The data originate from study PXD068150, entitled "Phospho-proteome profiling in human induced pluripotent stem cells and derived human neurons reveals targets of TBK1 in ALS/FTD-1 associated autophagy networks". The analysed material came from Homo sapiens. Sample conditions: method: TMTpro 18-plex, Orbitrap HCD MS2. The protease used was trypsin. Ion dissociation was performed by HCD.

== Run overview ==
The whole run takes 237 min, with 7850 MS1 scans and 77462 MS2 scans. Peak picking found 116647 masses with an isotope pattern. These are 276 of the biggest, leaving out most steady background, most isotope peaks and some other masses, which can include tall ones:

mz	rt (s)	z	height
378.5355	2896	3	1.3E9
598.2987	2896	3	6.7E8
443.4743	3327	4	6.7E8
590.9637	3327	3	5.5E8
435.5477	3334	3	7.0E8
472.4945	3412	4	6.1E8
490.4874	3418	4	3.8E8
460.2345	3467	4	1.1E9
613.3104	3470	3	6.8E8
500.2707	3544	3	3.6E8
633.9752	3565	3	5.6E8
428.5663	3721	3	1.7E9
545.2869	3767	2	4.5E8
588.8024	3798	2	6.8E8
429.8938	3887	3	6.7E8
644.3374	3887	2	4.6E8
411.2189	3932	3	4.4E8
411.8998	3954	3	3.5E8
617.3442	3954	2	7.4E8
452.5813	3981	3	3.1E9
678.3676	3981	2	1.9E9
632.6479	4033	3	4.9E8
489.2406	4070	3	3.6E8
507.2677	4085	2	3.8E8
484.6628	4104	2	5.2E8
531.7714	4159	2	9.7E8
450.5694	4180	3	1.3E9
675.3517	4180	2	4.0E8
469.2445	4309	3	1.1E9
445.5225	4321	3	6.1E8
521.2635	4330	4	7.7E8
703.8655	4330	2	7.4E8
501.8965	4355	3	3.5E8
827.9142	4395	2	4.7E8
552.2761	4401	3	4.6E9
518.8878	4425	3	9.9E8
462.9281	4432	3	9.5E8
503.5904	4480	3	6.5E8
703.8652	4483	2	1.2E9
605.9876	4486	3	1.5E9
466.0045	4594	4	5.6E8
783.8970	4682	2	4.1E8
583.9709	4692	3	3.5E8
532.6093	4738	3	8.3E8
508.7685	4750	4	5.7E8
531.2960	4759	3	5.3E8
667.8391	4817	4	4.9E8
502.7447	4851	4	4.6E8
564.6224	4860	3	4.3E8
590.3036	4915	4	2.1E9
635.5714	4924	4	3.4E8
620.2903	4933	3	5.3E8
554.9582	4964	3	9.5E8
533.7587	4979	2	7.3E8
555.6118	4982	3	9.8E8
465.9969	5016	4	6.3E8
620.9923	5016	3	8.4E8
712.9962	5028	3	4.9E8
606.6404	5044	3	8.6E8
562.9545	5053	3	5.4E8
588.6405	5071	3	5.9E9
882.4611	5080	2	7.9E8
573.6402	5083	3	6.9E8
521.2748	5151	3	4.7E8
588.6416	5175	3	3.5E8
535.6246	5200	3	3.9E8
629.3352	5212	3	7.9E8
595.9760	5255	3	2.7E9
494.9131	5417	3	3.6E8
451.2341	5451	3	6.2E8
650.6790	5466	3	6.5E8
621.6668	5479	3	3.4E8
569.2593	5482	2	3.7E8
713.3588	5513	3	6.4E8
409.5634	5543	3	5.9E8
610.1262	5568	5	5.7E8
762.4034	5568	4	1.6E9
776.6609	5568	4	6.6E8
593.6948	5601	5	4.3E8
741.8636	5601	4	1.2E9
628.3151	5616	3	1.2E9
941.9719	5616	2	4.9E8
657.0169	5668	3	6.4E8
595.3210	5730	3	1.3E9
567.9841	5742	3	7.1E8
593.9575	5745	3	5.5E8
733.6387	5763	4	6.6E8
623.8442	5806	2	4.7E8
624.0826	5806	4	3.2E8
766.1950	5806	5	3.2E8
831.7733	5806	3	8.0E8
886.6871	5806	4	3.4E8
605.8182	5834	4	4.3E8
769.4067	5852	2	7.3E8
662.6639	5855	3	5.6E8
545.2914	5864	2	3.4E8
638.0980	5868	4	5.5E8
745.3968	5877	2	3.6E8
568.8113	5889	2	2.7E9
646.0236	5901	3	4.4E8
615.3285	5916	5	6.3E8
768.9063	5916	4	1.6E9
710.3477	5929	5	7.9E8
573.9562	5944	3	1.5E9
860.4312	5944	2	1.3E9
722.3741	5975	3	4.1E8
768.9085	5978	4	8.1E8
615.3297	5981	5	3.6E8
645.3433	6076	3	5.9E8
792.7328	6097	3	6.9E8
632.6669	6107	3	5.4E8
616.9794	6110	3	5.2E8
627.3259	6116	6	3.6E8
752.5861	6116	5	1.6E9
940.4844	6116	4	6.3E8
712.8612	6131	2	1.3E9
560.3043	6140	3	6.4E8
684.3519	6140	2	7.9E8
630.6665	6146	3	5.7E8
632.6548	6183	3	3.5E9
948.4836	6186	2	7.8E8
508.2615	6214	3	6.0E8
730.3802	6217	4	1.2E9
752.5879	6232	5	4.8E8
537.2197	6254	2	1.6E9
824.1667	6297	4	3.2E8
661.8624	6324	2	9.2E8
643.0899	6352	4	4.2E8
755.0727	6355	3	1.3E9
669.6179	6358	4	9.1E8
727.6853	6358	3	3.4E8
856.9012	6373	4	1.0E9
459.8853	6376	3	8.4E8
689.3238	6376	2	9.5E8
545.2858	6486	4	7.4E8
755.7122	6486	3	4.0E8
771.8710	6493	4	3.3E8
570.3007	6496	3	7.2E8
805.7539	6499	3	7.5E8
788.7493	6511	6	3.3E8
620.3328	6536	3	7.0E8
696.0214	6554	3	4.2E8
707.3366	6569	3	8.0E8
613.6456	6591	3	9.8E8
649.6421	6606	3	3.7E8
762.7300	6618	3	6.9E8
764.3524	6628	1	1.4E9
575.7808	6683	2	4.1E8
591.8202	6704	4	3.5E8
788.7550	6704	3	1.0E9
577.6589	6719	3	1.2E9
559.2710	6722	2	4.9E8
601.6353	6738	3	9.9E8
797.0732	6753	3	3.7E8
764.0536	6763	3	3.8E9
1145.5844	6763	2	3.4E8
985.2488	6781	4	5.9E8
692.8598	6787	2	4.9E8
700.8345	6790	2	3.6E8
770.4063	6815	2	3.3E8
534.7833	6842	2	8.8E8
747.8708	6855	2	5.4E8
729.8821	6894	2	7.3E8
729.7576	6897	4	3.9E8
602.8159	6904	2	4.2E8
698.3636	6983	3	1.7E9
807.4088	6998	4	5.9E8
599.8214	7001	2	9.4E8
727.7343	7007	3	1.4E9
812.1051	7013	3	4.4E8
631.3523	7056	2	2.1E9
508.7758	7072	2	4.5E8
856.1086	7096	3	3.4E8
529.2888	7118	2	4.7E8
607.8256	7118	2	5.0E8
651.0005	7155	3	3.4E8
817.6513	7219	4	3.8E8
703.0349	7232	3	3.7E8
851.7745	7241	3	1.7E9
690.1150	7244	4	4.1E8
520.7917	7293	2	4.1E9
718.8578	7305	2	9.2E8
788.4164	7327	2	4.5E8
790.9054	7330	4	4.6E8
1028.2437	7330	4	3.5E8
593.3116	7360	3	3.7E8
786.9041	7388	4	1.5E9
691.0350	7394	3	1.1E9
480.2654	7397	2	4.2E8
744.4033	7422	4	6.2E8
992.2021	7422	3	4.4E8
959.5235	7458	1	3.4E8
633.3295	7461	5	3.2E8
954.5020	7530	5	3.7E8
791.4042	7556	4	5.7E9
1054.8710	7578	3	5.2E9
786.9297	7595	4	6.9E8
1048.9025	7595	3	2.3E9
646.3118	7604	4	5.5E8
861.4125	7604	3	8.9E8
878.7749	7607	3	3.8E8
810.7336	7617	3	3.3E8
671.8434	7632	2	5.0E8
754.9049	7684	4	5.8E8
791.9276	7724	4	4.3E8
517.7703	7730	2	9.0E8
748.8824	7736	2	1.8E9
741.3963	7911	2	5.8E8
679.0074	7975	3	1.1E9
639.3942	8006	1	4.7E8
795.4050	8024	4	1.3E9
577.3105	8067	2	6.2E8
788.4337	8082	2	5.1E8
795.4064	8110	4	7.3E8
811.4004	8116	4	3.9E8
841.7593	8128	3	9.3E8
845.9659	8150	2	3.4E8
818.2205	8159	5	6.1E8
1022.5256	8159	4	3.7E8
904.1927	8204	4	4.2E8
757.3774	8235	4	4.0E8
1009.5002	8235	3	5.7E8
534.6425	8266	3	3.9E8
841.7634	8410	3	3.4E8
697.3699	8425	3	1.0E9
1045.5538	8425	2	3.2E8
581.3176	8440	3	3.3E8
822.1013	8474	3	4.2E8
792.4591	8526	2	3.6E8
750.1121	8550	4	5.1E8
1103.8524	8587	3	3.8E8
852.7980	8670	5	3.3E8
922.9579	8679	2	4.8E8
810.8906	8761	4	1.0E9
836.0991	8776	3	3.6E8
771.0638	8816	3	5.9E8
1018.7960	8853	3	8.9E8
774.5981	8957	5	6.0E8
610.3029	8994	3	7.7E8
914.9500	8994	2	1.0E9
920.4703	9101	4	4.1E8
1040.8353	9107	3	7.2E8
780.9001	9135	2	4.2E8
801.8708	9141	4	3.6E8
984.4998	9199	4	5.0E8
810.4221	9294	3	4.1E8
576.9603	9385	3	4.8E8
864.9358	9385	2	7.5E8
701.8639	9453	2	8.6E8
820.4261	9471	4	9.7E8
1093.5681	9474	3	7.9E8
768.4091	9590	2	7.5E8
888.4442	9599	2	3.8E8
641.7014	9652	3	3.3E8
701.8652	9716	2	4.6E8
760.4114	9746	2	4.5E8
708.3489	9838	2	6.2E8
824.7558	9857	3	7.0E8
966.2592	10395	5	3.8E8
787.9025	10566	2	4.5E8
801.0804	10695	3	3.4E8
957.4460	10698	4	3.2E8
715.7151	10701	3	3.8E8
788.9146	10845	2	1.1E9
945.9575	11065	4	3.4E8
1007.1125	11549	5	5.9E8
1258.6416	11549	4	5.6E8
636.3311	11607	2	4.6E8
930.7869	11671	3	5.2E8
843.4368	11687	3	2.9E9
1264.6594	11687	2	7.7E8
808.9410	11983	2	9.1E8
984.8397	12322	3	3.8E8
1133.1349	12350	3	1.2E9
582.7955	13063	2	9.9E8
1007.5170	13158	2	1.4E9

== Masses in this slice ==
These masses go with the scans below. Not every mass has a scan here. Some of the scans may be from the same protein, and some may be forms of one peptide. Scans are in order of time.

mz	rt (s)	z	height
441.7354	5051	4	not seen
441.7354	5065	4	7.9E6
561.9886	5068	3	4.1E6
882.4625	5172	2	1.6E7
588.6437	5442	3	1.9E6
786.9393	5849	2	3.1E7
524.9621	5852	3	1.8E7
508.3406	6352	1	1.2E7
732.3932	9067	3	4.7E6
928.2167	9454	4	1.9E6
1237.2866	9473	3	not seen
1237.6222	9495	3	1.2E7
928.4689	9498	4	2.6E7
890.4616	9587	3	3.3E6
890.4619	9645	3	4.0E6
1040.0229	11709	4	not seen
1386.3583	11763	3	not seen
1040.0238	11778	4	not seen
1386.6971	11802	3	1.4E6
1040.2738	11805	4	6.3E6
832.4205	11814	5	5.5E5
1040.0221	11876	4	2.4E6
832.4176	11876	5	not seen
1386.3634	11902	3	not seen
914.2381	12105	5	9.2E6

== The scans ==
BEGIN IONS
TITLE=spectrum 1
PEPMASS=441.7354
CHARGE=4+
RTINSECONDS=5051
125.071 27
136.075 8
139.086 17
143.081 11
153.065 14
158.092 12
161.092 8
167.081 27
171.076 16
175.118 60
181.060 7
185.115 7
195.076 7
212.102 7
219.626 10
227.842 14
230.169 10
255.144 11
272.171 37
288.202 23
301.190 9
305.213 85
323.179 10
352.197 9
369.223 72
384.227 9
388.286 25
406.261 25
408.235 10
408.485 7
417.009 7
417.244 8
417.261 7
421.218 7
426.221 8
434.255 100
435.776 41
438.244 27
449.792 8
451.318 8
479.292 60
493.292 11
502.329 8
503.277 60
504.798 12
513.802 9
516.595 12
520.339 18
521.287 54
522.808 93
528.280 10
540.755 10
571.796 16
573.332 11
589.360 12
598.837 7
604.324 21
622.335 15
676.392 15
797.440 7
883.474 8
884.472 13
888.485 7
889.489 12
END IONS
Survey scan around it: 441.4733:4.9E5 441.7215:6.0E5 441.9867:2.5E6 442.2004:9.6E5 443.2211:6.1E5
First choice: [TMTpro]-ESTSSK[TMTpro]S[Phospho]PPR
Confidence in the match: very high, 99%
Other candidates: none found
From: General transcription factor II-I (GTF2I, P78347)
Peak identities:
y1-NH3	158.092
y1	175.118
y3++	185.115
y4-H3PO4++	219.626
y2-NH3	255.144
y2	272.171
tag ion	305.213
y3-NH3	352.197
y3	369.223
a1	406.261
precursor-H3PO4++++	417.244
b1	434.255
y5-H3PO4++	435.776
y4-H3PO4	438.244
y6-H3PO4++	479.292
a2	493.292
internal SK[TMTpro]-H2O	502.329
b2-H2O	503.277
internal SK[TMTpro]	520.339
b2	521.287
y7-H3PO4++	522.808
y6++	528.280
y7++	571.796
y8-H3PO4++	573.332
b3-H2O	604.324
b3	622.335

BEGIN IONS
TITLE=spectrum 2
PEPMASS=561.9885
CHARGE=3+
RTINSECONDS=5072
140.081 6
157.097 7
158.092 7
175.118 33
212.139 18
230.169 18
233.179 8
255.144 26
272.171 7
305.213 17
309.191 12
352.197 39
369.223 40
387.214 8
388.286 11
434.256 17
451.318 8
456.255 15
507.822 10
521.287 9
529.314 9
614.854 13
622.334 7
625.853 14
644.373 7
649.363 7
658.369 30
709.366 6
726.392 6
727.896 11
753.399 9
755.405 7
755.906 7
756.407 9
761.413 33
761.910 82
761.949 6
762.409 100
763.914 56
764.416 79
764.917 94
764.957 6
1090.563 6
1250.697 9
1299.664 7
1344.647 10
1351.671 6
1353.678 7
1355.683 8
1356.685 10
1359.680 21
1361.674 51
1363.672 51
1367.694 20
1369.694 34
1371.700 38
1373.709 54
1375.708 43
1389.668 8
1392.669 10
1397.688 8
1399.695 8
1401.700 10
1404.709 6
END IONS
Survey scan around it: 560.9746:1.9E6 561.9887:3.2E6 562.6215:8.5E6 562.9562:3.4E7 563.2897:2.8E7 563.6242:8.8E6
Compared with scan 1, this peptide measures about 79.97 Da lighter. The peaks in common include that scan's b1, b2, b3, y1, y2 and y3.
First choice: [TMTpro]-ESTSSK[TMTpro]SPPR
Confidence in the match: very high, 99%
Other candidates: none found
From: General transcription factor II-I (GTF2I, P78347)
Peak identities:
y1-NH3	158.092
y1	175.118
y2-NH3	255.144
y2	272.171
tag ion	305.213
y3-NH3	352.197
y3	369.223
b1	434.256
y4	456.255
b2	521.287
b6++	614.854
b3	622.334
y9++	625.853
b7-H2O++	649.363
b7++	658.369
b4	709.366
y9	1250.697

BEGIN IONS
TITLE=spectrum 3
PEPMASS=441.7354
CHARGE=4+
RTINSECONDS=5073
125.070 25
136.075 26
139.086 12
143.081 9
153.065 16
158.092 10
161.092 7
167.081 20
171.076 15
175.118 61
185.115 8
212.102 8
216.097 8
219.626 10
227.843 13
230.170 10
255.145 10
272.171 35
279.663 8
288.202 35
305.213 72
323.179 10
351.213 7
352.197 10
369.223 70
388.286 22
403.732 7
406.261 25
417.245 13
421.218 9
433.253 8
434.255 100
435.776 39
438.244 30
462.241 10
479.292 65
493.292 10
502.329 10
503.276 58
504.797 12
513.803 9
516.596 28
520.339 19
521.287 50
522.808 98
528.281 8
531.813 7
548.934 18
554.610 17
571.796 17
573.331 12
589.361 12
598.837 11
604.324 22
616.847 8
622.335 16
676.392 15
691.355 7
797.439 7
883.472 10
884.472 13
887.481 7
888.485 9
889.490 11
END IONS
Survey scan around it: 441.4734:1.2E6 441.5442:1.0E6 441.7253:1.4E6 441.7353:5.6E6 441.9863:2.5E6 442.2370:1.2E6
The same precursor as scan 1 and at about the same time. Shared peaks include scan 1's b2, b3, y1, y2, y3, y3++, y6++ and y7++.
First choice: [TMTpro]-ESTSSK[TMTpro]S[Phospho]PPR
Confidence in the match: very high, 99%
Other candidates: none found
From: General transcription factor II-I (GTF2I, P78347)
Peak identities:
y1-NH3	158.092
y1	175.118
y3++	185.115
y4-H3PO4++	219.626
y2-NH3	255.145
y2	272.171
tag ion	305.213
y3-H2O	351.213
y3-NH3	352.197
y3	369.223
a1	406.261
b1	434.255
y5-H3PO4++	435.776
y4-H3PO4	438.244
y6-H3PO4++	479.292
a2	493.292
internal SK[TMTpro]-H2O	502.329
b2-H2O	503.276
internal SK[TMTpro]	520.339
b2	521.287
y7-H3PO4++	522.808
y6++	528.281
y7++	571.796
y8-H3PO4++	573.331
b3-H2O	604.324
y9-H3PO4++	616.847
b3	622.335
b4-H2O	691.355

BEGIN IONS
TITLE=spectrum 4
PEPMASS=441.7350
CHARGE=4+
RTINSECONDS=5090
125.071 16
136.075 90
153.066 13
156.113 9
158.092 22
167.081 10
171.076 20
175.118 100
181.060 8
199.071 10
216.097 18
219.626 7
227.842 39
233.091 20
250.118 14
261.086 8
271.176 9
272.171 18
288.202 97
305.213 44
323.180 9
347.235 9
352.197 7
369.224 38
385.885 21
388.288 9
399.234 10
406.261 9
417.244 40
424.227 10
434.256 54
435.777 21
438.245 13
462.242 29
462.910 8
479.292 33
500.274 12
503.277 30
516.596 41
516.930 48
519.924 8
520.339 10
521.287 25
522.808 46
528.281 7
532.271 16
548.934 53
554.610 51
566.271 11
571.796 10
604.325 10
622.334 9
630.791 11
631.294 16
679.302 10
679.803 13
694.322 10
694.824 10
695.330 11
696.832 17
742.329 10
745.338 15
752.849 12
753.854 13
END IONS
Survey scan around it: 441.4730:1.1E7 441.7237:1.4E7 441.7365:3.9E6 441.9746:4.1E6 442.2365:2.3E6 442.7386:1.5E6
Same precursor as scan 1. Recurring here: scan 1's b1, b2, b3, y1, y2, y3, y6++ and y7++.
First choice: [TMTpro]-ESTSSK[TMTpro]S[Phospho]PPR
Confidence in the match: very high, 99%
Other candidates: none found
From: General transcription factor II-I (GTF2I, P78347)
Peak identities:
y1-NH3	158.092
y1	175.118
y4-H3PO4++	219.626
y2	272.171
tag ion	305.213
y3-NH3	352.197
y3	369.224
a1	406.261
precursor-H3PO4++++	417.244
b1	434.256
y5-H3PO4++	435.777
y4-H3PO4	438.245
y6-H3PO4++	479.292
b2-H2O	503.277
b2	521.287
y7-H3PO4++	522.808
y6++	528.281
y7++	571.796
b3-H2O	604.325
b3	622.334

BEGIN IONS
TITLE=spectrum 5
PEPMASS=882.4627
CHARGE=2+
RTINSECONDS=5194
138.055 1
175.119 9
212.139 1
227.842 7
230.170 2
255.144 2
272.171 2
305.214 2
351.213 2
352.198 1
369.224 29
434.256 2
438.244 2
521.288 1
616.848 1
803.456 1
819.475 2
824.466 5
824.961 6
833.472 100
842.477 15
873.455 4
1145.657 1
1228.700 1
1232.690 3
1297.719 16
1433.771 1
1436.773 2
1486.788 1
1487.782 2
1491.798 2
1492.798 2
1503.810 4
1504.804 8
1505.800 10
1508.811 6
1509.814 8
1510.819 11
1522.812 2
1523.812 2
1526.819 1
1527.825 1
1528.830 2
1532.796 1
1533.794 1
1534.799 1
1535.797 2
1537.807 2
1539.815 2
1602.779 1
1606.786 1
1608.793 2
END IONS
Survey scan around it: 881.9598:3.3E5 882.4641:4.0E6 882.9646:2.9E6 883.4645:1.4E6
Same neutral mass as scan 4, at another charge, but 2 min later. Recurring here: scan 4's b1, b2, y1, y2 and y3.
First choice: [TMTpro]-ESTSSK[TMTpro]S[Phospho]PPR
Confidence in the match: very high, 99%
Other candidates: none found
From: General transcription factor II-I (GTF2I, P78347)
Peak identities:
y1	175.119
y2-NH3	255.144
y2	272.171
tag ion	305.214
y3-H2O	351.213
y3-NH3	352.198
y3	369.224
b1	434.256
y4-H3PO4	438.244
b2	521.288
y9-H3PO4++	616.848
precursor-H3PO4++	833.472
precursor-H2O++	873.455
y8-H3PO4	1145.657
b6	1228.700
y9-H3PO4	1232.690
b7-H3PO4	1297.719

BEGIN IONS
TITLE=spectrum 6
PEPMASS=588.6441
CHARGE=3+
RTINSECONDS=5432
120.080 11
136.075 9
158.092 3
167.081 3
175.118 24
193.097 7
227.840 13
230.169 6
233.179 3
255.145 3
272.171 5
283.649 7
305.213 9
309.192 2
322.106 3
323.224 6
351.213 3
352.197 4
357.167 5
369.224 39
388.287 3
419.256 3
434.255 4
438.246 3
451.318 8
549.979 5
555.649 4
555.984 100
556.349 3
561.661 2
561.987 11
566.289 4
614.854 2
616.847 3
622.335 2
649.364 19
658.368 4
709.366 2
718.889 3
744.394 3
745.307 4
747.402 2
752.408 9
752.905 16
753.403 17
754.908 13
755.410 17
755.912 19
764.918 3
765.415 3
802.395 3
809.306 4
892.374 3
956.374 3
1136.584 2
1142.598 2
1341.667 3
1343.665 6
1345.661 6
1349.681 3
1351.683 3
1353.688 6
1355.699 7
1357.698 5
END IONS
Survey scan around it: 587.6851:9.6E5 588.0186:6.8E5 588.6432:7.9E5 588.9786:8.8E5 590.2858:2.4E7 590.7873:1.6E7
Same neutral mass as scan 5, in a different charge state, but 4 min later. Recurring here: that scan's b1, y1, y2 and y3.
First choice: [TMTpro]-ESTSSK[TMTpro]S[Phospho]PPR
Confidence in the match: very high, 99%
Other candidates: none found
From: General transcription factor II-I (GTF2I, P78347)
Peak identities:
y1-NH3	158.092
y1	175.118
y2-NH3	255.145
y2	272.171
tag ion	305.213
y3-H2O	351.213
y3-NH3	352.197
y3	369.224
b1	434.255
y4-H3PO4	438.246
precursor-H3PO4+++	555.984
b6++	614.854
y9-H3PO4++	616.847
b3	622.335
b7-H3PO4++	649.364
b4	709.366

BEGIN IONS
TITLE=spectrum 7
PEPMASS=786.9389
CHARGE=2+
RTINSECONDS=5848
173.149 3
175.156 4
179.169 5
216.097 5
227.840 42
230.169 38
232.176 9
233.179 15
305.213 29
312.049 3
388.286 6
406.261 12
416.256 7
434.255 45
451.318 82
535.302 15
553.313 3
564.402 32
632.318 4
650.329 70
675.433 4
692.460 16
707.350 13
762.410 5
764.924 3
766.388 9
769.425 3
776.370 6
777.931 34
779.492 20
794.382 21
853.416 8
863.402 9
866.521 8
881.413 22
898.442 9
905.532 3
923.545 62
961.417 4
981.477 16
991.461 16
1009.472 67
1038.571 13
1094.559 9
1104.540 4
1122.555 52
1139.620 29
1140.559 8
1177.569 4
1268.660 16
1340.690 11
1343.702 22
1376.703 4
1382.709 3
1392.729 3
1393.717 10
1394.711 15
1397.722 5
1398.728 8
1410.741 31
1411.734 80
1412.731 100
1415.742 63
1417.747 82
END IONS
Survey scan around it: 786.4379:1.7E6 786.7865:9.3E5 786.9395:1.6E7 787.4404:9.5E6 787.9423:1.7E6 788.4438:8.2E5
First choice: [TMTpro]-ETDGSSQIK[TMTpro]
Confidence in the match: very high, 99%
Other candidates: none found
From: General transcription factor II-I (GTF2I, P78347)
Peak identities:
internal SQ	216.097
tag ion	305.213
a1	406.261
b1	434.255
y1	451.318
b2	535.302
y2	564.402
b3-H2O	632.318
b3	650.329
y3-NH3	675.433
y3	692.460
b4	707.350
a5	766.388
b5-H2O	776.370
precursor-H2O++	777.931
y4	779.492
b5	794.382
a6	853.416
b6-H2O	863.402
y5	866.521
b6	881.413
y6-H2O	905.532
y6	923.545
a7	981.477
b7-H2O	991.461
b7	1009.472
y7	1038.571
a8	1094.559
b8-H2O	1104.540
b8	1122.555
y8	1139.620

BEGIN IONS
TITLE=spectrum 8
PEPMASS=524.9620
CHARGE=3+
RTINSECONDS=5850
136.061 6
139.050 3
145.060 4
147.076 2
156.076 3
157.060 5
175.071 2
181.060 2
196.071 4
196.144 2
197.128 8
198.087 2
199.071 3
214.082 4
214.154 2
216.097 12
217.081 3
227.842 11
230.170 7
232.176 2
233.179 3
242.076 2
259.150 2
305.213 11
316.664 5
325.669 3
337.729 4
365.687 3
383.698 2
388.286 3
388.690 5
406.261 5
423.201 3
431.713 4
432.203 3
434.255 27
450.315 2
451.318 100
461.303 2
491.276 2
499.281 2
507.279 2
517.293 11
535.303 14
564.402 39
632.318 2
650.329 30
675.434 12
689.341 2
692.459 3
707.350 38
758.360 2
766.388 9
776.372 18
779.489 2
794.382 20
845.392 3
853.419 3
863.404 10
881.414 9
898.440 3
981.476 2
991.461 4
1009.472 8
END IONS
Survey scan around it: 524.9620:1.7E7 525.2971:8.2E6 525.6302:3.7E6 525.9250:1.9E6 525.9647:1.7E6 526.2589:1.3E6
Same neutral mass as scan 7, in a different charge state and at about the same time. Shared peaks include scan 7's b4, b5, b6, b7, y1, y2, y3 and y4.
First choice: [TMTpro]-ETDGSSQIK[TMTpro]
Confidence in the match: very high, 99%
Other candidates: none found
From: General transcription factor II-I (GTF2I, P78347)
Peak identities:
internal GS	145.060
internal SS-CO	147.076
internal SS-H2O	157.060
internal SS	175.071
internal SQ-H2O	198.087
internal TD-H2O	199.071
internal SQ	216.097
internal TD	217.081
tag ion	305.213
a1	406.261
b1	434.255
y1	451.318
b2-H2O	517.293
b2	535.303
y2	564.402
b3-H2O	632.318
b3	650.329
y3-NH3	675.434
b4-H2O	689.341
y3	692.459
b4	707.350
a5	766.388
b5-H2O	776.372
y4	779.489
b5	794.382
a6	853.419
b6-H2O	863.404
b6	881.414
a7	981.476
b7-H2O	991.461
b7	1009.472

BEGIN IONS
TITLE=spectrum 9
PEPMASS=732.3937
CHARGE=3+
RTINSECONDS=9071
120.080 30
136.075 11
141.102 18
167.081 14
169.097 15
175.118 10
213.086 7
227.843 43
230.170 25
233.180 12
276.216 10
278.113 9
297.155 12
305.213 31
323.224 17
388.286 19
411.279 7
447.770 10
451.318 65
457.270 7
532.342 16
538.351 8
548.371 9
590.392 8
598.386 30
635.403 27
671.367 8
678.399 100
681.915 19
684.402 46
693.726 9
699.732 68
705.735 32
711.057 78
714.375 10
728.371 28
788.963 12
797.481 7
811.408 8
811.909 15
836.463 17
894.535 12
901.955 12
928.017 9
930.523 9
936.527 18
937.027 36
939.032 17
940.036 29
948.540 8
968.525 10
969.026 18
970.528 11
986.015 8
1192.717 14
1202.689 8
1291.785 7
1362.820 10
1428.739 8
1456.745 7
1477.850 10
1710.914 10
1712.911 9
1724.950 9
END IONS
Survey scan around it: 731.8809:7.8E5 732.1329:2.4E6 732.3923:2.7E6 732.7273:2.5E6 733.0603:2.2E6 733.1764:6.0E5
First choice: [TMTpro]-M[Oxidation]S[Phospho]VDAVEIETLRK[TMTpro]
Confidence in the match: very high, 99%
Other candidates: none found
From: General transcription factor II-I (GTF2I, P78347)
Peak identities:
tag ion	305.213
y4++	411.279
y1	451.318
y6++	532.342
y2-NH3	590.392
y9++	681.915
precursor-H3PO4+++	699.732
precursor-CH4SO+++	711.057
y11++	788.963
y7	1192.717
y8	1291.785
y9	1362.820
y10	1477.850

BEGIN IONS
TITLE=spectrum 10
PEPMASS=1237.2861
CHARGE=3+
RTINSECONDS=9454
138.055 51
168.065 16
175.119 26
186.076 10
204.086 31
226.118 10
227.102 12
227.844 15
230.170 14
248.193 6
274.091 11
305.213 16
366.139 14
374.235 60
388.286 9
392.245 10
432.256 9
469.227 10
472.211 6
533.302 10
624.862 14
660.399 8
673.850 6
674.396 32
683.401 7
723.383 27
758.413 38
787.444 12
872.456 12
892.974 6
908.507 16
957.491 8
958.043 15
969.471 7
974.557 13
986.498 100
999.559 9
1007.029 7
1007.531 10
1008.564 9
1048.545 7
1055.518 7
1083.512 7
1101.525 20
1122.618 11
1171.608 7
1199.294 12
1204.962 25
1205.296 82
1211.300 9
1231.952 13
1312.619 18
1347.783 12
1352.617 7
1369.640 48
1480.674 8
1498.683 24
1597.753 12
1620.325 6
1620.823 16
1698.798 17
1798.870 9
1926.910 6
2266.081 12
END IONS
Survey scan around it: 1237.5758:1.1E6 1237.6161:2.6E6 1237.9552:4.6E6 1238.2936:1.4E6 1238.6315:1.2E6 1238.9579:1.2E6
First choice: [TMTpro]-S[Phospho]PGSNSK[TMTpro]VPEIEVTVEGPNNNNPQTSAVR
Confidence in the match: moderate, 80%
Other candidates: [TMTpro]-SPGS[Phospho]NSK[TMTpro]VPEIEVTVEGPNNNNPQTSAVR, very low, 5%
From: General transcription factor II-I (GTF2I, P78347)
Peak identities, taking the likeliest candidate:
y1	175.119
tag ion	305.213
y4	432.256
internal PEIE	469.227
b1	472.211
y5	533.302
b7-H3PO4++	624.862
b7++	673.850
b8-H3PO4++	674.396
b8++	723.383
y7	758.413
b10-H3PO4++	787.444
y8	872.456
b11++	892.974
b12-H3PO4++	908.507
b12++	957.491
b13-H3PO4++	958.043
y9-NH3	969.471
y9	986.498
b13++	1007.029
b13++ isotope	1007.531
b14-H3PO4++	1008.564
b14-H2O++	1048.545
y10-NH3	1083.512
b16-H3PO4++	1122.618
b16++	1171.608
b8-H3PO4	1347.783
y14-NH3	1480.674

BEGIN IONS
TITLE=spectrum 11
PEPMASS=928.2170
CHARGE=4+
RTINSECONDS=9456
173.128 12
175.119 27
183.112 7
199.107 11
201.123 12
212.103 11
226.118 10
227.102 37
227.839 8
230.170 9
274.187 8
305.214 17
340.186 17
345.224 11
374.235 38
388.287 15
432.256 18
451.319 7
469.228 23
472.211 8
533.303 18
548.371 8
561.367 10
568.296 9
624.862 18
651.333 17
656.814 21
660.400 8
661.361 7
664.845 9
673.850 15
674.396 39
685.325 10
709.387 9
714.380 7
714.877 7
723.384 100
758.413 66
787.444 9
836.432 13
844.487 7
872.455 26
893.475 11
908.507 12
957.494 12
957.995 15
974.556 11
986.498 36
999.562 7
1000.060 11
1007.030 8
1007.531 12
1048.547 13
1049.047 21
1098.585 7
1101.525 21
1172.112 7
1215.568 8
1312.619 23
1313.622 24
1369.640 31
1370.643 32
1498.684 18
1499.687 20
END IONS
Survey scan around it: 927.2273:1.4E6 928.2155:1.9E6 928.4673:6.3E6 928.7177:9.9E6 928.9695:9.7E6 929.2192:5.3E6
First choice: [TMTpro]-S[Phospho]PGSNSK[TMTpro]VPEIEVTVEGPNNNNPQTSAVR
Confidence in the match: high, 90%
Other candidates: none found
From: General transcription factor II-I (GTF2I, P78347)
Peak identities:
internal VT-CO	173.128
y1	175.119
internal VT-H2O	183.112
internal PE-CO	199.107
internal VT	201.123
internal PN	212.103
internal PQ	226.118
internal PE	227.102
y2	274.187
tag ion	305.214
internal PEI	340.186
y3	345.224
y4	432.256
internal PEIE	469.228
b1	472.211
y5	533.303
internal PEIEV	568.296
b7-H3PO4++	624.862
y6	661.361
b7-H2O++	664.845
b7++	673.850
b8-H3PO4++	674.396
b8-H2O++	714.380
b8-NH3++	714.877
b8++	723.384
y7	758.413
b10-H3PO4++	787.444
b10++	836.432
y8	872.455
b12-H3PO4++	908.507
b12++	957.494
b12++ isotope	957.995
y9	986.498
b13++	1007.030
b13++ isotope	1007.531
b14-H2O++	1048.547
b14-NH3++	1049.047

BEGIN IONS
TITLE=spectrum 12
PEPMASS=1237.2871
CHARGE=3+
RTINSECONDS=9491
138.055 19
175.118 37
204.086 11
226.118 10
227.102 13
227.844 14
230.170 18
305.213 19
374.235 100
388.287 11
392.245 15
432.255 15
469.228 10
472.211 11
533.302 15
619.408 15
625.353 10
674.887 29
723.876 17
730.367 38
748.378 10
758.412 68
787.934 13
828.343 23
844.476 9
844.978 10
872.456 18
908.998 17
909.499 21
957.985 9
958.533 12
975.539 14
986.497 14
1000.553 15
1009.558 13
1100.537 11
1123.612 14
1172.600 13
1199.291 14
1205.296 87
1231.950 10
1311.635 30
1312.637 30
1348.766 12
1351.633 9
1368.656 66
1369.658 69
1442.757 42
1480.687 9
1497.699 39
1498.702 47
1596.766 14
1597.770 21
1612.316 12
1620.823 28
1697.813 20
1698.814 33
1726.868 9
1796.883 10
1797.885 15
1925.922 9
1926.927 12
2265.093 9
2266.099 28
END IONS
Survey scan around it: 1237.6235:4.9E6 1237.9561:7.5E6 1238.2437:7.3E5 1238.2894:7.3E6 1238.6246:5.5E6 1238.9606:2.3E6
The same neutral mass as scan 11, at another charge. Recurring here: scan 11's b1, y1, y4, y5, y7, y8 and y9.
First choice: [TMTpro]-S[Phospho]PGSNSK[TMTpro]VPEIEVTVEGPNNNNPQTSAVR
Confidence in the match: moderate, 80%
Other candidates: none found
From: General transcription factor II-I (GTF2I, P78347), if the peptide is right
Peak identities:
y1	175.118
tag ion	305.213
y4	432.255
internal PEIE	469.228
b1	472.211
y5	533.302
internal SK[TMTpro]V	619.408
y7	758.412
y8	872.456
y9	986.497
y10	1100.537
y12	1311.635
y12 isotope	1312.637
y13-NH3	1351.633
y13	1368.656
y13 isotope	1369.658
y14	1497.699
y14 isotope	1498.702
y15	1596.766
y15 isotope	1597.770
y16	1697.813
y16 isotope	1698.814
y17	1796.883
y17 isotope	1797.885
y18	1925.922
y18 isotope	1926.927
y21	2265.093

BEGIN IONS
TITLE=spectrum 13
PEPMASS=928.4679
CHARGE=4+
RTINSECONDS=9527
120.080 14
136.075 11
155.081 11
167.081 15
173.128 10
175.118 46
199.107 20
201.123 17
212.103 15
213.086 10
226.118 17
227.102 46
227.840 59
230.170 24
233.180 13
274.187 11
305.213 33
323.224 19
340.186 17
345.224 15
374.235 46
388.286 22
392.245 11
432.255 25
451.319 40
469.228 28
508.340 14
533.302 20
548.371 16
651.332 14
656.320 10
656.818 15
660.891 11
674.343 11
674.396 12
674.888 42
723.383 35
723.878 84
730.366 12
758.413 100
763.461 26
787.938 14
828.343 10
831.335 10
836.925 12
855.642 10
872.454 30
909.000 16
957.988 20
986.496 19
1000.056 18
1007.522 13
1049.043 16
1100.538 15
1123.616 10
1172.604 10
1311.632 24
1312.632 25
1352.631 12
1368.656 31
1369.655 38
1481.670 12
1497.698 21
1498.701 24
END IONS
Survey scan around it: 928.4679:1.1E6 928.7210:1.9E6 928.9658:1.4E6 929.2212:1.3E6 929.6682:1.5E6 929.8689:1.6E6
Compared with scan 11, the neutral mass is about 1.00 Da heavier. The peaks in common include that scan's y1, y2, y3, y4, y5, y7, y8 and y9. Moved by the same mass, divided by the ion's charge: that scan's b7++ to 674.343, b8++ to 723.878, b10++ to 836.925, b12++ to 957.988, b13++ to 1007.522.
First choice: [TMTpro]-SPGS[Phospho]N[Deamidated]SK[TMTpro]VPEIEVTVEGPNNNNPQTSAVR
Confidence in the match: high, 90%
Other candidates: none found
From: General transcription factor II-I (GTF2I, P78347)
Peak identities:
internal PG	155.081
internal VT-CO	173.128
y1	175.118
internal PE-CO	199.107
internal VT	201.123
internal PN	212.103
internal PQ	226.118
internal PE	227.102
y2	274.187
tag ion	305.213
internal PEI	340.186
y3	345.224
b1	392.245
y4	432.255
internal PEIE	469.228
y5	533.302
y12++	656.320
y12++ isotope	656.818
b7++	674.343
b8-H3PO4++	674.888
b8++	723.878
b5-H3PO4	730.366
y7	758.413
b10-H3PO4++	787.938
b5	828.343
b10++	836.925
y8	872.454
b12-H3PO4++	909.000
b12++	957.988
y9	986.496
b13++	1007.522
b14-H2O++	1049.043
y10	1100.538
y12	1311.632
y12 isotope	1312.632
y13	1368.656
y13 isotope	1369.655
y14	1497.698
y14 isotope	1498.701

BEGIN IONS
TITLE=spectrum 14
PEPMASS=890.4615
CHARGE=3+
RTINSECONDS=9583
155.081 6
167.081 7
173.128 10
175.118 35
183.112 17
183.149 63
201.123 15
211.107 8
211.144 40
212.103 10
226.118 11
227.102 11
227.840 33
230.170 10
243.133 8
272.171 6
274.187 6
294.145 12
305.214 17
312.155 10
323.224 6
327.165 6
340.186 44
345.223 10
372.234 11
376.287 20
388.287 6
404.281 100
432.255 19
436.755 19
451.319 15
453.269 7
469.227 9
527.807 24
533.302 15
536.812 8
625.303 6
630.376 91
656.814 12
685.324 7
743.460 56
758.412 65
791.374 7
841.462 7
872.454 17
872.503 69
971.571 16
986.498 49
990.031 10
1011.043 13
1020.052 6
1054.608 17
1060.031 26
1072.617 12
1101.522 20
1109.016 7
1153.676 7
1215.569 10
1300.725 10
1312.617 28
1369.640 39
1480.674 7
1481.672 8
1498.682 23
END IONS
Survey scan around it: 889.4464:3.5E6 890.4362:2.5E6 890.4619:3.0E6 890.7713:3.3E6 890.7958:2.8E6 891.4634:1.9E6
Against scan 13, the neutral mass is about 1041.48 Da lighter. Recurring here: that scan's y1, y2, y3, y4, y5, y7, y8 and y9.
First choice: [TMTpro]-VPEIEVTVEGPNN[Deamidated]NNPQTSAVR
Confidence in the match: high, 95%
Other candidates: none found
From: General transcription factor II-I (GTF2I, P78347)
Peak identities:
internal GP	155.081
internal VT-CO	173.128
y1	175.118
internal VT-H2O	183.112
internal VT	201.123
internal PN	212.103
internal PQ	226.118
internal PE	227.102
internal EI	243.133
y2	274.187
tag ion	305.214
internal PQT	327.165
internal PEI	340.186
y3	345.223
a1	376.287
b1	404.281
y4	432.255
internal PEIE	469.227
y5	533.302
b3	630.376
y12++	656.814
y13++	685.324
b4	743.460
y7	758.412
y8	872.454
b5	872.503
b6	971.571
y9	986.498
b7-H2O	1054.608
b7	1072.617
y10	1101.522
b8-H2O	1153.676
y11	1215.569
b9	1300.725
y12	1312.617
y13	1369.640
y14-H2O	1480.674
y14-H2O isotope	1481.672
y14	1498.682

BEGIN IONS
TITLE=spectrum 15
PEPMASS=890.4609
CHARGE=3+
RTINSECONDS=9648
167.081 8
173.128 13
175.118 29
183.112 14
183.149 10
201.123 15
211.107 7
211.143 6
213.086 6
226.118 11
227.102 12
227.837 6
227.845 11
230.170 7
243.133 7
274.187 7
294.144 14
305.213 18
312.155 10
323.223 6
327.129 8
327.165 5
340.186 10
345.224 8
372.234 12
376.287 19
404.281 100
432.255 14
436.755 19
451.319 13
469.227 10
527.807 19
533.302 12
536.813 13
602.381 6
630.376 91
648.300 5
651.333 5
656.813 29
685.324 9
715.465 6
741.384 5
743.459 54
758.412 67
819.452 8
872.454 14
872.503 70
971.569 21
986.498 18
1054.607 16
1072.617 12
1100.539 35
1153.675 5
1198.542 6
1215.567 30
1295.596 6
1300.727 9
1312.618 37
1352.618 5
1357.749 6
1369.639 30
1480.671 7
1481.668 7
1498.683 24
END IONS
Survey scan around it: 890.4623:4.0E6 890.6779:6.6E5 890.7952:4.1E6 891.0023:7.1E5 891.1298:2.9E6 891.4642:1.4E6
The same precursor as scan 14. A modification may sit on another residue here, which would move the fragments between the two sites. Recurring here: that scan's y8, y9, y11, y12, y12++, y13, y13++ and y14.
First choice: [TMTpro]-VPEIEVTVEGPN[Deamidated]NNNPQTSAVR
Confidence in the match: high, 95%
Other candidates: none found
From: General transcription factor II-I (GTF2I, P78347)
Peak identities:
internal VT-CO	173.128
y1	175.118
internal VT-H2O	183.112
internal VT	201.123
internal PN[Deamidated]	213.086
internal PQ	226.118
internal PE	227.102
internal EI	243.133
y2	274.187
tag ion	305.213
internal PN[Deamidated]N	327.129
internal PQT	327.165
internal PEI	340.186
y3	345.224
a1	376.287
b1	404.281
y4	432.255
internal PEIE	469.227
y5	533.302
a3	602.381
b3	630.376
y12-NH3++	648.300
y12++	656.813
y13++	685.324
a4	715.465
y7-NH3	741.384
b4	743.459
y7	758.412
y8	872.454
b5	872.503
b6	971.569
y9	986.498
b7-H2O	1054.607
b7	1072.617
y10	1100.539
b8-H2O	1153.675
y11-NH3	1198.542
y11	1215.567
y12-NH3	1295.596
b9	1300.727
y12	1312.618
y13-NH3	1352.618
b10	1357.749
y13	1369.639
y14-H2O	1480.671
y14-NH3	1481.668
y14	1498.683

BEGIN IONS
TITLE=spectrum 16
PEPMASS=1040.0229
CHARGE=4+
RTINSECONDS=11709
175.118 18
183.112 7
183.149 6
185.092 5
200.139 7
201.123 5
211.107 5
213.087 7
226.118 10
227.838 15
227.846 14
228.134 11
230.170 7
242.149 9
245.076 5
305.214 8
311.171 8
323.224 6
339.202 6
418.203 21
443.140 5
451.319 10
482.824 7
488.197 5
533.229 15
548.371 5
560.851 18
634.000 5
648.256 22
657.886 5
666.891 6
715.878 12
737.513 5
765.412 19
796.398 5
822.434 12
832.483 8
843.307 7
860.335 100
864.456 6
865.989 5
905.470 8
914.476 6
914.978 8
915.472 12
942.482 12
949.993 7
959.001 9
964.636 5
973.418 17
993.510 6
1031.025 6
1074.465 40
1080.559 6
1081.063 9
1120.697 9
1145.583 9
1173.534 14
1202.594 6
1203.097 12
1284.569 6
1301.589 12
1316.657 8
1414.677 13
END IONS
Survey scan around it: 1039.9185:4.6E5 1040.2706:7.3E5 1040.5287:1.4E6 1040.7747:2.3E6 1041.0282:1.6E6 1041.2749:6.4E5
First choice: [TMTpro]-K[TMTpro]INSS[Phospho]PNVNTTASGVEDLNIIQVTIPDDDNER
Confidence in the match: moderate, 70%
Other candidates: [TMTpro]-K[TMTpro]INS[Phospho]SPNVNTTASGVEDLNIIQVTIPDDDNER, very low, 15%
From: General transcription factor II-I (GTF2I, P78347)
Peak identities, taking the likeliest candidate:
y1	175.118
internal VT-H2O	183.112
internal PD-CO	185.092
internal IN-CO	200.139
internal VT	201.123
internal PD	213.087
internal IN	228.134
internal IQ	242.149
internal ED	245.076
tag ion	305.214
internal PNV	311.171
y3	418.203
internal PDDD	443.140
b3++	482.824
y4	533.229
b5-H3PO4++	560.851
y5	648.256
b1	737.513
y7-NH3	843.307
y7	860.335
b11-NH3++	914.476
b11-NH3++ isotope	914.978
b12-NH3++	949.993
b3	964.636
y8	973.418
b13-NH3++	993.510
y9	1074.465
b5-H3PO4	1120.697
y10	1173.534
y11-NH3	1284.569
y11	1301.589
y12	1414.677

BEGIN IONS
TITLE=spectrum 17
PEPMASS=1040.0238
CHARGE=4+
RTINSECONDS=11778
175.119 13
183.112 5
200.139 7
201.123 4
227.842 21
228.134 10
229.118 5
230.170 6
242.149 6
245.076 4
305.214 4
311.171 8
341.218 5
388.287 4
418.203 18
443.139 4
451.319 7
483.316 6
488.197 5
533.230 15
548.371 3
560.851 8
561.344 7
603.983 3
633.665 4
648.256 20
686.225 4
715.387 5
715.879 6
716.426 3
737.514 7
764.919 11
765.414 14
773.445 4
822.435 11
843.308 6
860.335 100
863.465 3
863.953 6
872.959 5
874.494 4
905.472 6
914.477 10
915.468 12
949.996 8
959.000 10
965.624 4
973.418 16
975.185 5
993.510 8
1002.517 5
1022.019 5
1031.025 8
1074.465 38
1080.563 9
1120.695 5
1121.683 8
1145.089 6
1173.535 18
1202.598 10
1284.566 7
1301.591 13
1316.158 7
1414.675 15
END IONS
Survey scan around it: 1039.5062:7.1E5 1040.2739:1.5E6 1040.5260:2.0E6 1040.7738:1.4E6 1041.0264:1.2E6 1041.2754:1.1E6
First choice: [TMTpro]-K[TMTpro]INSS[Phospho]PNVNTTASGVEDLNIIQVTIPDDDNER
Confidence in the match: moderate, 70%
Other candidates: [TMTpro]-K[TMTpro]INS[Phospho]SPNVNTTASGVEDLNIIQVTIPDDDNER, very low, 20%
From: General transcription factor II-I (GTF2I, P78347)
Peak identities, taking the likeliest candidate:
y1	175.119
internal VT-H2O	183.112
internal IN-CO	200.139
internal VT	201.123
internal IN	228.134
internal VE	229.118
internal IQ	242.149
internal ED	245.076
tag ion	305.214
internal PNV	311.171
internal LNI	341.218
y3	418.203
internal PDDD	443.139
y4	533.230
b5-H3PO4++	560.851
y5	648.256
internal PDDDNE	686.225
b7++	715.387
b1	737.514
b8++	764.919
b8++ isotope	765.414
y7-NH3	843.308
y7	860.335
b10-H2O++	863.465
b10-NH3++	863.953
b11-NH3++	914.477
b12-NH3++	949.996
y8	973.418
b13-NH3++	993.510
b14-NH3++	1022.019
y9	1074.465
b5-H3PO4	1120.695
y10	1173.535
y11-NH3	1284.566
y11	1301.591
y12	1414.675

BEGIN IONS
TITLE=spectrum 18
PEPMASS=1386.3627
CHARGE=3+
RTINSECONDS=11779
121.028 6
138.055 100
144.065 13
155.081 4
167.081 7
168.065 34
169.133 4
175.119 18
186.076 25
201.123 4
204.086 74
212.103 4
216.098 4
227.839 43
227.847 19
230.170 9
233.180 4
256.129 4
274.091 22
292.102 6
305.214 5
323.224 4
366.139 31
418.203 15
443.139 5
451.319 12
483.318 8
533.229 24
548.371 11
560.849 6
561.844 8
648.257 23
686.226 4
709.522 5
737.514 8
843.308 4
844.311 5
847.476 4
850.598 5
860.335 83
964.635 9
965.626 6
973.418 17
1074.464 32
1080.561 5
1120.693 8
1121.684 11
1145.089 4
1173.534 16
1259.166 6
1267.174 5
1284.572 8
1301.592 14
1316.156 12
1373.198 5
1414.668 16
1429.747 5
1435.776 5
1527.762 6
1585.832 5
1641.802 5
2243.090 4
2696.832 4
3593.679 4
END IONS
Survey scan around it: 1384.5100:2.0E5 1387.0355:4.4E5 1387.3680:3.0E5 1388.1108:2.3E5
First choice: [TMTpro]-K[TMTpro]INSS[Phospho]PNVNTTASGVEDLNIIQVTIPDDDNER
Confidence in the match: moderate, 80%
Other candidates: [TMTpro]-K[TMTpro]INS[Phospho]SPNVNTTASGVEDLNIIQVTIPDDDNER, very low, 20%
From: General transcription factor II-I (GTF2I, P78347)
Peak identities, taking the likeliest candidate:
y1	175.119
internal ASG	216.098
tag ion	305.214
y3	418.203
internal PDDD	443.139
y4	533.229
b5-H3PO4++	560.849
y5	648.257
internal PDDDNE	686.226
a1	709.522
b1	737.514
y7-NH3	843.308
b2	850.598
y7	860.335
b3	964.635
y8	973.418
y9	1074.464
b5-H3PO4	1120.693
y10	1173.534
y11-NH3	1284.572
y11	1301.592
y12	1414.668
y13	1527.762
y14	1641.802

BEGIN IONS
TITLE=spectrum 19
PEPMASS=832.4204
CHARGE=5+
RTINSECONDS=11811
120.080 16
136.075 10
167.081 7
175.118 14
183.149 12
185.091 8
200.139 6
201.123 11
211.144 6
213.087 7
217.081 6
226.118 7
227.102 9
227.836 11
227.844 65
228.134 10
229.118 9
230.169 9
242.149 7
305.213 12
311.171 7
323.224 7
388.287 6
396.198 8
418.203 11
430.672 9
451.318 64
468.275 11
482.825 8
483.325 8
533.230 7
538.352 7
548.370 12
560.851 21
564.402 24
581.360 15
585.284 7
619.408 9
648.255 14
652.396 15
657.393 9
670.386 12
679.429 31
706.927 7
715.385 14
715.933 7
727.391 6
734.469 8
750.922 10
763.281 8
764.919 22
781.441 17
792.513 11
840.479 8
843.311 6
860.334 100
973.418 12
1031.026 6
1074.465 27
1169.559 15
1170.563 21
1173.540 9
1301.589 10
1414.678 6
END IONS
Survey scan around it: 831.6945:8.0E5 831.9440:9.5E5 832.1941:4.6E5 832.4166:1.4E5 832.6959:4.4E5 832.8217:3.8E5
First choice: [TMTpro]-K[TMTpro]INS[Phospho]SPNVN[Deamidated]TTASGVEDLNIIQVTIPDDDNER
Confidence in the match: low, 40%
Other candidates: [TMTpro]-K[TMTpro]INSS[Phospho]PNVNTTASGVEDLNIIQVTIPDDDNER via the M+1 peak, very low, 30%; [TMTpro]-K[TMTpro]INS[Phospho]SPNVNTTASGVEDLN[Deamidated]IIQVTIPDDDNER, very low, 15%; [TMTpro]-K[TMTpro]INS[Phospho]SPNVNTTASGVEDLNIIQVTIPDDDNER via the M+1 peak, very low, 5%
From: General transcription factor II-I (GTF2I, P78347)
Peak identities, taking the likeliest candidate:
y1	175.118
tag ion	305.213
internal PNV	311.171
y3	418.203
y7++	430.672
b3++	482.825
b3++ isotope	483.325
y4	533.230
b5-H3PO4++	560.851
y5	648.255
b7++	715.385
b8-H3PO4++	715.933
y6	763.281
b8++	764.919
y7-NH3	843.311
y7	860.334
y8	973.418
b14++	1031.026
y9	1074.465
y10	1173.540
y11	1301.589
y12	1414.678

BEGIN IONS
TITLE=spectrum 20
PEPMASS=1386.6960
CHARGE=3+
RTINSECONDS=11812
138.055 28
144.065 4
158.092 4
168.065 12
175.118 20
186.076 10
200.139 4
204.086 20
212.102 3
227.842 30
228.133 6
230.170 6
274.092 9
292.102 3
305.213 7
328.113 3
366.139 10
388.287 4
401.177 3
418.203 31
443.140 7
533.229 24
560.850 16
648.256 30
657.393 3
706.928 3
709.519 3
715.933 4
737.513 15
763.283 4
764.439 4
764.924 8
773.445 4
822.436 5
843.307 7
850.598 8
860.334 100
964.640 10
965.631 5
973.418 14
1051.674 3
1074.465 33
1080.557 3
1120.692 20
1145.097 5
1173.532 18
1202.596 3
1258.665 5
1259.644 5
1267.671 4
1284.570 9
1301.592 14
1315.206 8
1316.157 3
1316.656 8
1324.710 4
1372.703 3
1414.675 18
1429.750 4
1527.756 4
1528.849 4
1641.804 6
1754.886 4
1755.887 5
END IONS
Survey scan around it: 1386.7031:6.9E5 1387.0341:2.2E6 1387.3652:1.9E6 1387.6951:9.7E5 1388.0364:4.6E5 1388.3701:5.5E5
First choice: [TMTpro]-K[TMTpro]INSS[Phospho]PNVN[Deamidated]TTASGVEDLNIIQVTIPDDDNER
Confidence in the match: high, 90%
Other candidates: none found
From: General transcription factor II-I (GTF2I, P78347)
Peak identities:
y1-NH3	158.092
y1	175.118
internal IN-CO	200.139
internal PN	212.102
internal IN	228.133
tag ion	305.213
internal PDD	328.113
y3-NH3	401.177
y3	418.203
internal PDDD	443.140
y4	533.229
b5-H3PO4++	560.850
y5	648.256
a1	709.519
b8-H3PO4++	715.933
b1	737.513
y6	763.283
b8++	764.924
b9-H3PO4++	773.445
b9++	822.436
y7-NH3	843.307
b2	850.598
y7	860.334
b3	964.640
y8	973.418
b4	1051.674
y9	1074.465
b15++	1080.557
b5-H3PO4	1120.692
y10	1173.532
b17++	1202.596
y11-NH3	1284.570
y11	1301.592
b19++	1316.157
b19++ isotope	1316.656
b20++	1372.703
y12	1414.675
y13	1527.756
y14	1641.804
y15	1754.886
y15 isotope	1755.887

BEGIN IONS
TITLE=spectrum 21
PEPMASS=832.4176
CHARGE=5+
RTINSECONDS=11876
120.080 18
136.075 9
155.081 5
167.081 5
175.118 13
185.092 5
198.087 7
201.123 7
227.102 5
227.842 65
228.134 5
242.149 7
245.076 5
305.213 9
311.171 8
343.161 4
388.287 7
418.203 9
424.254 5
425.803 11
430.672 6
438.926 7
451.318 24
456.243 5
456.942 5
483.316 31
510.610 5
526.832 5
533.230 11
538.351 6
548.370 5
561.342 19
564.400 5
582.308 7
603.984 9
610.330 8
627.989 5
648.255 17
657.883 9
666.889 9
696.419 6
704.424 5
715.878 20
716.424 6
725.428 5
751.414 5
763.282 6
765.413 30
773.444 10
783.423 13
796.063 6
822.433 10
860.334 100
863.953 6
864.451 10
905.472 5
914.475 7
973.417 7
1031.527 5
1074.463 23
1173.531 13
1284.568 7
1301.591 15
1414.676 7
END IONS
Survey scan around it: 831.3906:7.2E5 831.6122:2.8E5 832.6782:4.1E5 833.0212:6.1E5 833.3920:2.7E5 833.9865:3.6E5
The same neutral mass as scan 20, in a different charge state. A modification may sit on another residue here, which would move the fragments between the two sites. Shared peaks include scan 20's y5, y6, y7, y8, y9, y10, y11 and y12.
First choice: [TMTpro]-K[TMTpro]IN[Deamidated]S[Phospho]SPNVNTTASGVEDLNIIQVTIPDDDNER
Confidence in the match: high, 90%
Other candidates: none found
From: General transcription factor II-I (GTF2I, P78347)
Peak identities:
internal SP-H2O	167.081
y1	175.118
internal SP	185.092
internal VT	201.123
internal LN	228.134
internal IQ	242.149
internal ED	245.076
tag ion	305.213
internal PNV	311.171
internal DLN	343.161
y3	418.203
b2++	425.803
y7++	430.672
internal DLNI	456.243
b3++	483.316
y4	533.230
b5-H3PO4++	561.342
b5++	610.330
y5	648.255
b7-H3PO4++	666.889
b7++	715.878
b8-H3PO4++	716.424
y6	763.282
b8++	765.413
b9-H3PO4++	773.444
b9++	822.433
y7	860.334
b10-H2O++	863.953
b10-NH3++	864.451
b11-H2O++	914.475
y8	973.417
y9	1074.463
y10	1173.531
y11-NH3	1284.568
y11	1301.591
y12	1414.676

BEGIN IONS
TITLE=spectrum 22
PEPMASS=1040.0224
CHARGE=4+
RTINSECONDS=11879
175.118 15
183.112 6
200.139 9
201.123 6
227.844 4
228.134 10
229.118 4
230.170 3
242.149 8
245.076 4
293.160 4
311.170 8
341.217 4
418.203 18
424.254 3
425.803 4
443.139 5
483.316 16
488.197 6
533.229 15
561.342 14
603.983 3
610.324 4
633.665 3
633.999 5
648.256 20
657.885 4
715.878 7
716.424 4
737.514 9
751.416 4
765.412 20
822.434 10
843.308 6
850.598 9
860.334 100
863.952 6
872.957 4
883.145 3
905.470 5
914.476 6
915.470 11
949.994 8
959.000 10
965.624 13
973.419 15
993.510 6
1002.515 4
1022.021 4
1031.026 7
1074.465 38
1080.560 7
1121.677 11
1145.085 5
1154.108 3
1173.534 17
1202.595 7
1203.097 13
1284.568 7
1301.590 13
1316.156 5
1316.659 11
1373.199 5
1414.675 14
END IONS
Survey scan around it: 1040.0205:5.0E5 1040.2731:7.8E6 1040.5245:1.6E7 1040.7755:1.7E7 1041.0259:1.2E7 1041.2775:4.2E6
First choice: [TMTpro]-K[TMTpro]INSS[Phospho]PNVNTTASGVEDLNIIQVTIPDDDNER
Confidence in the match: low, 45%
Other candidates: [TMTpro]-K[TMTpro]INSSPNVNTTAS[Phospho]GVEDLNIIQVTIPDDDNER, very low, 15%; [TMTpro]-K[TMTpro]INS[Phospho]SPNVNTTASGVEDLNIIQVTIPDDDNER, very low, 10%; [TMTpro]-K[TMTpro]INSSPNVNT[Phospho]TASGVEDLNIIQVTIPDDDNER, very low, 10%
From: General transcription factor II-I (GTF2I, P78347), if the peptide is right
Peak identities, taking the likeliest candidate:
y1	175.118
internal VT-H2O	183.112
internal IN-CO	200.139
internal VT	201.123
internal IN	228.134
internal VE	229.118
internal IQ	242.149
internal ED	245.076
internal PNV	311.170
internal LNI	341.217
y3	418.203
b2++	425.803
internal PDDD	443.139
y4	533.229
y5	648.256
b1	737.514
y7-NH3	843.308
b2	850.598
y7	860.334
b10-NH3++	863.952
b11-NH3++	914.476
b12-NH3++	949.994
y8	973.419
b13-NH3++	993.510
b14-NH3++	1022.021
y9	1074.465
y10	1173.534
y11-NH3	1284.568
y11	1301.590
y12	1414.675

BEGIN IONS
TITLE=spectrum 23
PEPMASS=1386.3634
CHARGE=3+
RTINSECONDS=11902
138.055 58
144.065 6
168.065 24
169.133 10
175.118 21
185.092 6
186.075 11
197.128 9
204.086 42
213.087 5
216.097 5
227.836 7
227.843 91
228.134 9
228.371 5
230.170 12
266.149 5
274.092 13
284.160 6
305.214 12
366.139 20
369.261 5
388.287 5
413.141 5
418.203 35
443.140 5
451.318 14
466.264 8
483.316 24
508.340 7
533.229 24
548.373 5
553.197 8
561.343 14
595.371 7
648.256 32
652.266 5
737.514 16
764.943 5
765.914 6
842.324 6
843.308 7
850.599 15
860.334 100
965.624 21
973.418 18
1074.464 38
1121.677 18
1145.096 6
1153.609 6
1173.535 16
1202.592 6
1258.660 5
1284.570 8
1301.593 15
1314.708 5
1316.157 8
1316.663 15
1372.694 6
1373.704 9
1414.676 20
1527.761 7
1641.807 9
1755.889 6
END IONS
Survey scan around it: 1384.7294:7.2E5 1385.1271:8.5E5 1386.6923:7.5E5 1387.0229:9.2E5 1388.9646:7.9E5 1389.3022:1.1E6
First choice: [TMTpro]-K[TMTpro]INSS[Phospho]PNVNTTASGVEDLNIIQVTIPDDDNER
Confidence in the match: low, 45%
Other candidates: [TMTpro]-K[TMTpro]INSSPNVNTTAS[Phospho]GVEDLNIIQVTIPDDDNER, very low, 15%; [TMTpro]-K[TMTpro]INSSPNVNT[Phospho]TASGVEDLNIIQVTIPDDDNER, very low, 10%; [TMTpro]-K[TMTpro]INSSPNVNTT[Phospho]ASGVEDLNIIQVTIPDDDNER, very low, 10%
From: General transcription factor II-I (GTF2I, P78347), if the peptide is right
Peak identities, taking the likeliest candidate:
y1	175.118
internal PD-CO	185.092
internal PD	213.087
internal NT	216.097
internal IN	228.134
tag ion	305.214
b1++	369.261
y3	418.203
internal PDDD	443.140
y4	533.229
y5	648.256
b1	737.514
y7-H2O	842.324
y7-NH3	843.308
b2	850.599
y7	860.334
y8	973.418
y9	1074.464
y10	1173.535
y11-NH3	1284.570
y11	1301.593
y12	1414.676
y13	1527.761
y14	1641.807

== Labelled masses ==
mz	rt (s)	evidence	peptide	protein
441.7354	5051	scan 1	[TMTpro]-ESTSSK[TMTpro]S[Phospho]PPR	GTF2I
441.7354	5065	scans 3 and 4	[TMTpro]-ESTSSK[TMTpro]S[Phospho]PPR	GTF2I
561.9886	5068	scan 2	[TMTpro]-ESTSSK[TMTpro]SPPR	GTF2I
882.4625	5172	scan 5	[TMTpro]-ESTSSK[TMTpro]S[Phospho]PPR	GTF2I
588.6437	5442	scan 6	[TMTpro]-ESTSSK[TMTpro]S[Phospho]PPR	GTF2I
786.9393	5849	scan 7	[TMTpro]-ETDGSSQIK[TMTpro]	GTF2I
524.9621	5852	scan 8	[TMTpro]-ETDGSSQIK[TMTpro]	GTF2I
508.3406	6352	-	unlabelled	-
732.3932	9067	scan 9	[TMTpro]-M[Oxidation]S[Phospho]VDAVEIETLRK[TMTpro]	GTF2I
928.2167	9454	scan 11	[TMTpro]-S[Phospho]PGSNSK[TMTpro]VPEIEVTVEGPNNNNPQTSAVR	GTF2I
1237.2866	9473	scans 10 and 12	[TMTpro]-S[Phospho]PGSNSK[TMTpro]VPEIEVTVEGPNNNNPQTSAVR (uncertain)	GTF2I, if the peptide is right
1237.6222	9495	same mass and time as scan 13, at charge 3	[TMTpro]-SPGS[Phospho]N[Deamidated]SK[TMTpro]VPEIEVTVEGPNNNNPQTSAVR	GTF2I
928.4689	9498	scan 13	[TMTpro]-SPGS[Phospho]N[Deamidated]SK[TMTpro]VPEIEVTVEGPNNNNPQTSAVR	GTF2I
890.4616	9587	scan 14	[TMTpro]-VPEIEVTVEGPNN[Deamidated]NNPQTSAVR	GTF2I
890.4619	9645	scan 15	[TMTpro]-VPEIEVTVEGPN[Deamidated]NNNPQTSAVR	GTF2I
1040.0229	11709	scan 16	[TMTpro]-K[TMTpro]INSS[Phospho]PNVNTTASGVEDLNIIQVTIPDDDNER (site uncertain)	GTF2I
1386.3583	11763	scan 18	[TMTpro]-K[TMTpro]INSS[Phospho]PNVNTTASGVEDLNIIQVTIPDDDNER (site uncertain)	GTF2I
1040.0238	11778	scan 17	[TMTpro]-K[TMTpro]INSS[Phospho]PNVNTTASGVEDLNIIQVTIPDDDNER (site uncertain)	GTF2I
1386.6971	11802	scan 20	[TMTpro]-K[TMTpro]INSS[Phospho]PNVN[Deamidated]TTASGVEDLNIIQVTIPDDDNER	GTF2I
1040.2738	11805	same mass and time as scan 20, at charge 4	[TMTpro]-K[TMTpro]INSS[Phospho]PNVN[Deamidated]TTASGVEDLNIIQVTIPDDDNER	GTF2I
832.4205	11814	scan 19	[TMTpro]-K[TMTpro]INS[Phospho]SPNVN[Deamidated]TTASGVEDLNIIQVTIPDDDNER (modification uncertain)	GTF2I
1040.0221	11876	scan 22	[TMTpro]-K[TMTpro]INSS[Phospho]PNVNTTASGVEDLNIIQVTIPDDDNER (only a guess)	GTF2I, if the peptide is right
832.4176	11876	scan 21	[TMTpro]-K[TMTpro]IN[Deamidated]S[Phospho]SPNVNTTASGVEDLNIIQVTIPDDDNER	GTF2I
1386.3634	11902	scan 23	[TMTpro]-K[TMTpro]INSS[Phospho]PNVNTTASGVEDLNIIQVTIPDDDNER (only a guess)	GTF2I, if the peptide is right
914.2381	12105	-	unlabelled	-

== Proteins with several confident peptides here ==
- Scans 1, 2, 3, 4, 5, 6, 7, 8, 9, 10, 11, 13, 14, 15, 16, 17, 18, 19, 20 and 21: 6 peptides of General transcription factor II-I (GTF2I, P78347). These scans cover residues 102-114, 674-702, 817-858 and 983-991 of its 998 residues. Scans 12, 22 and 23 may belong here too.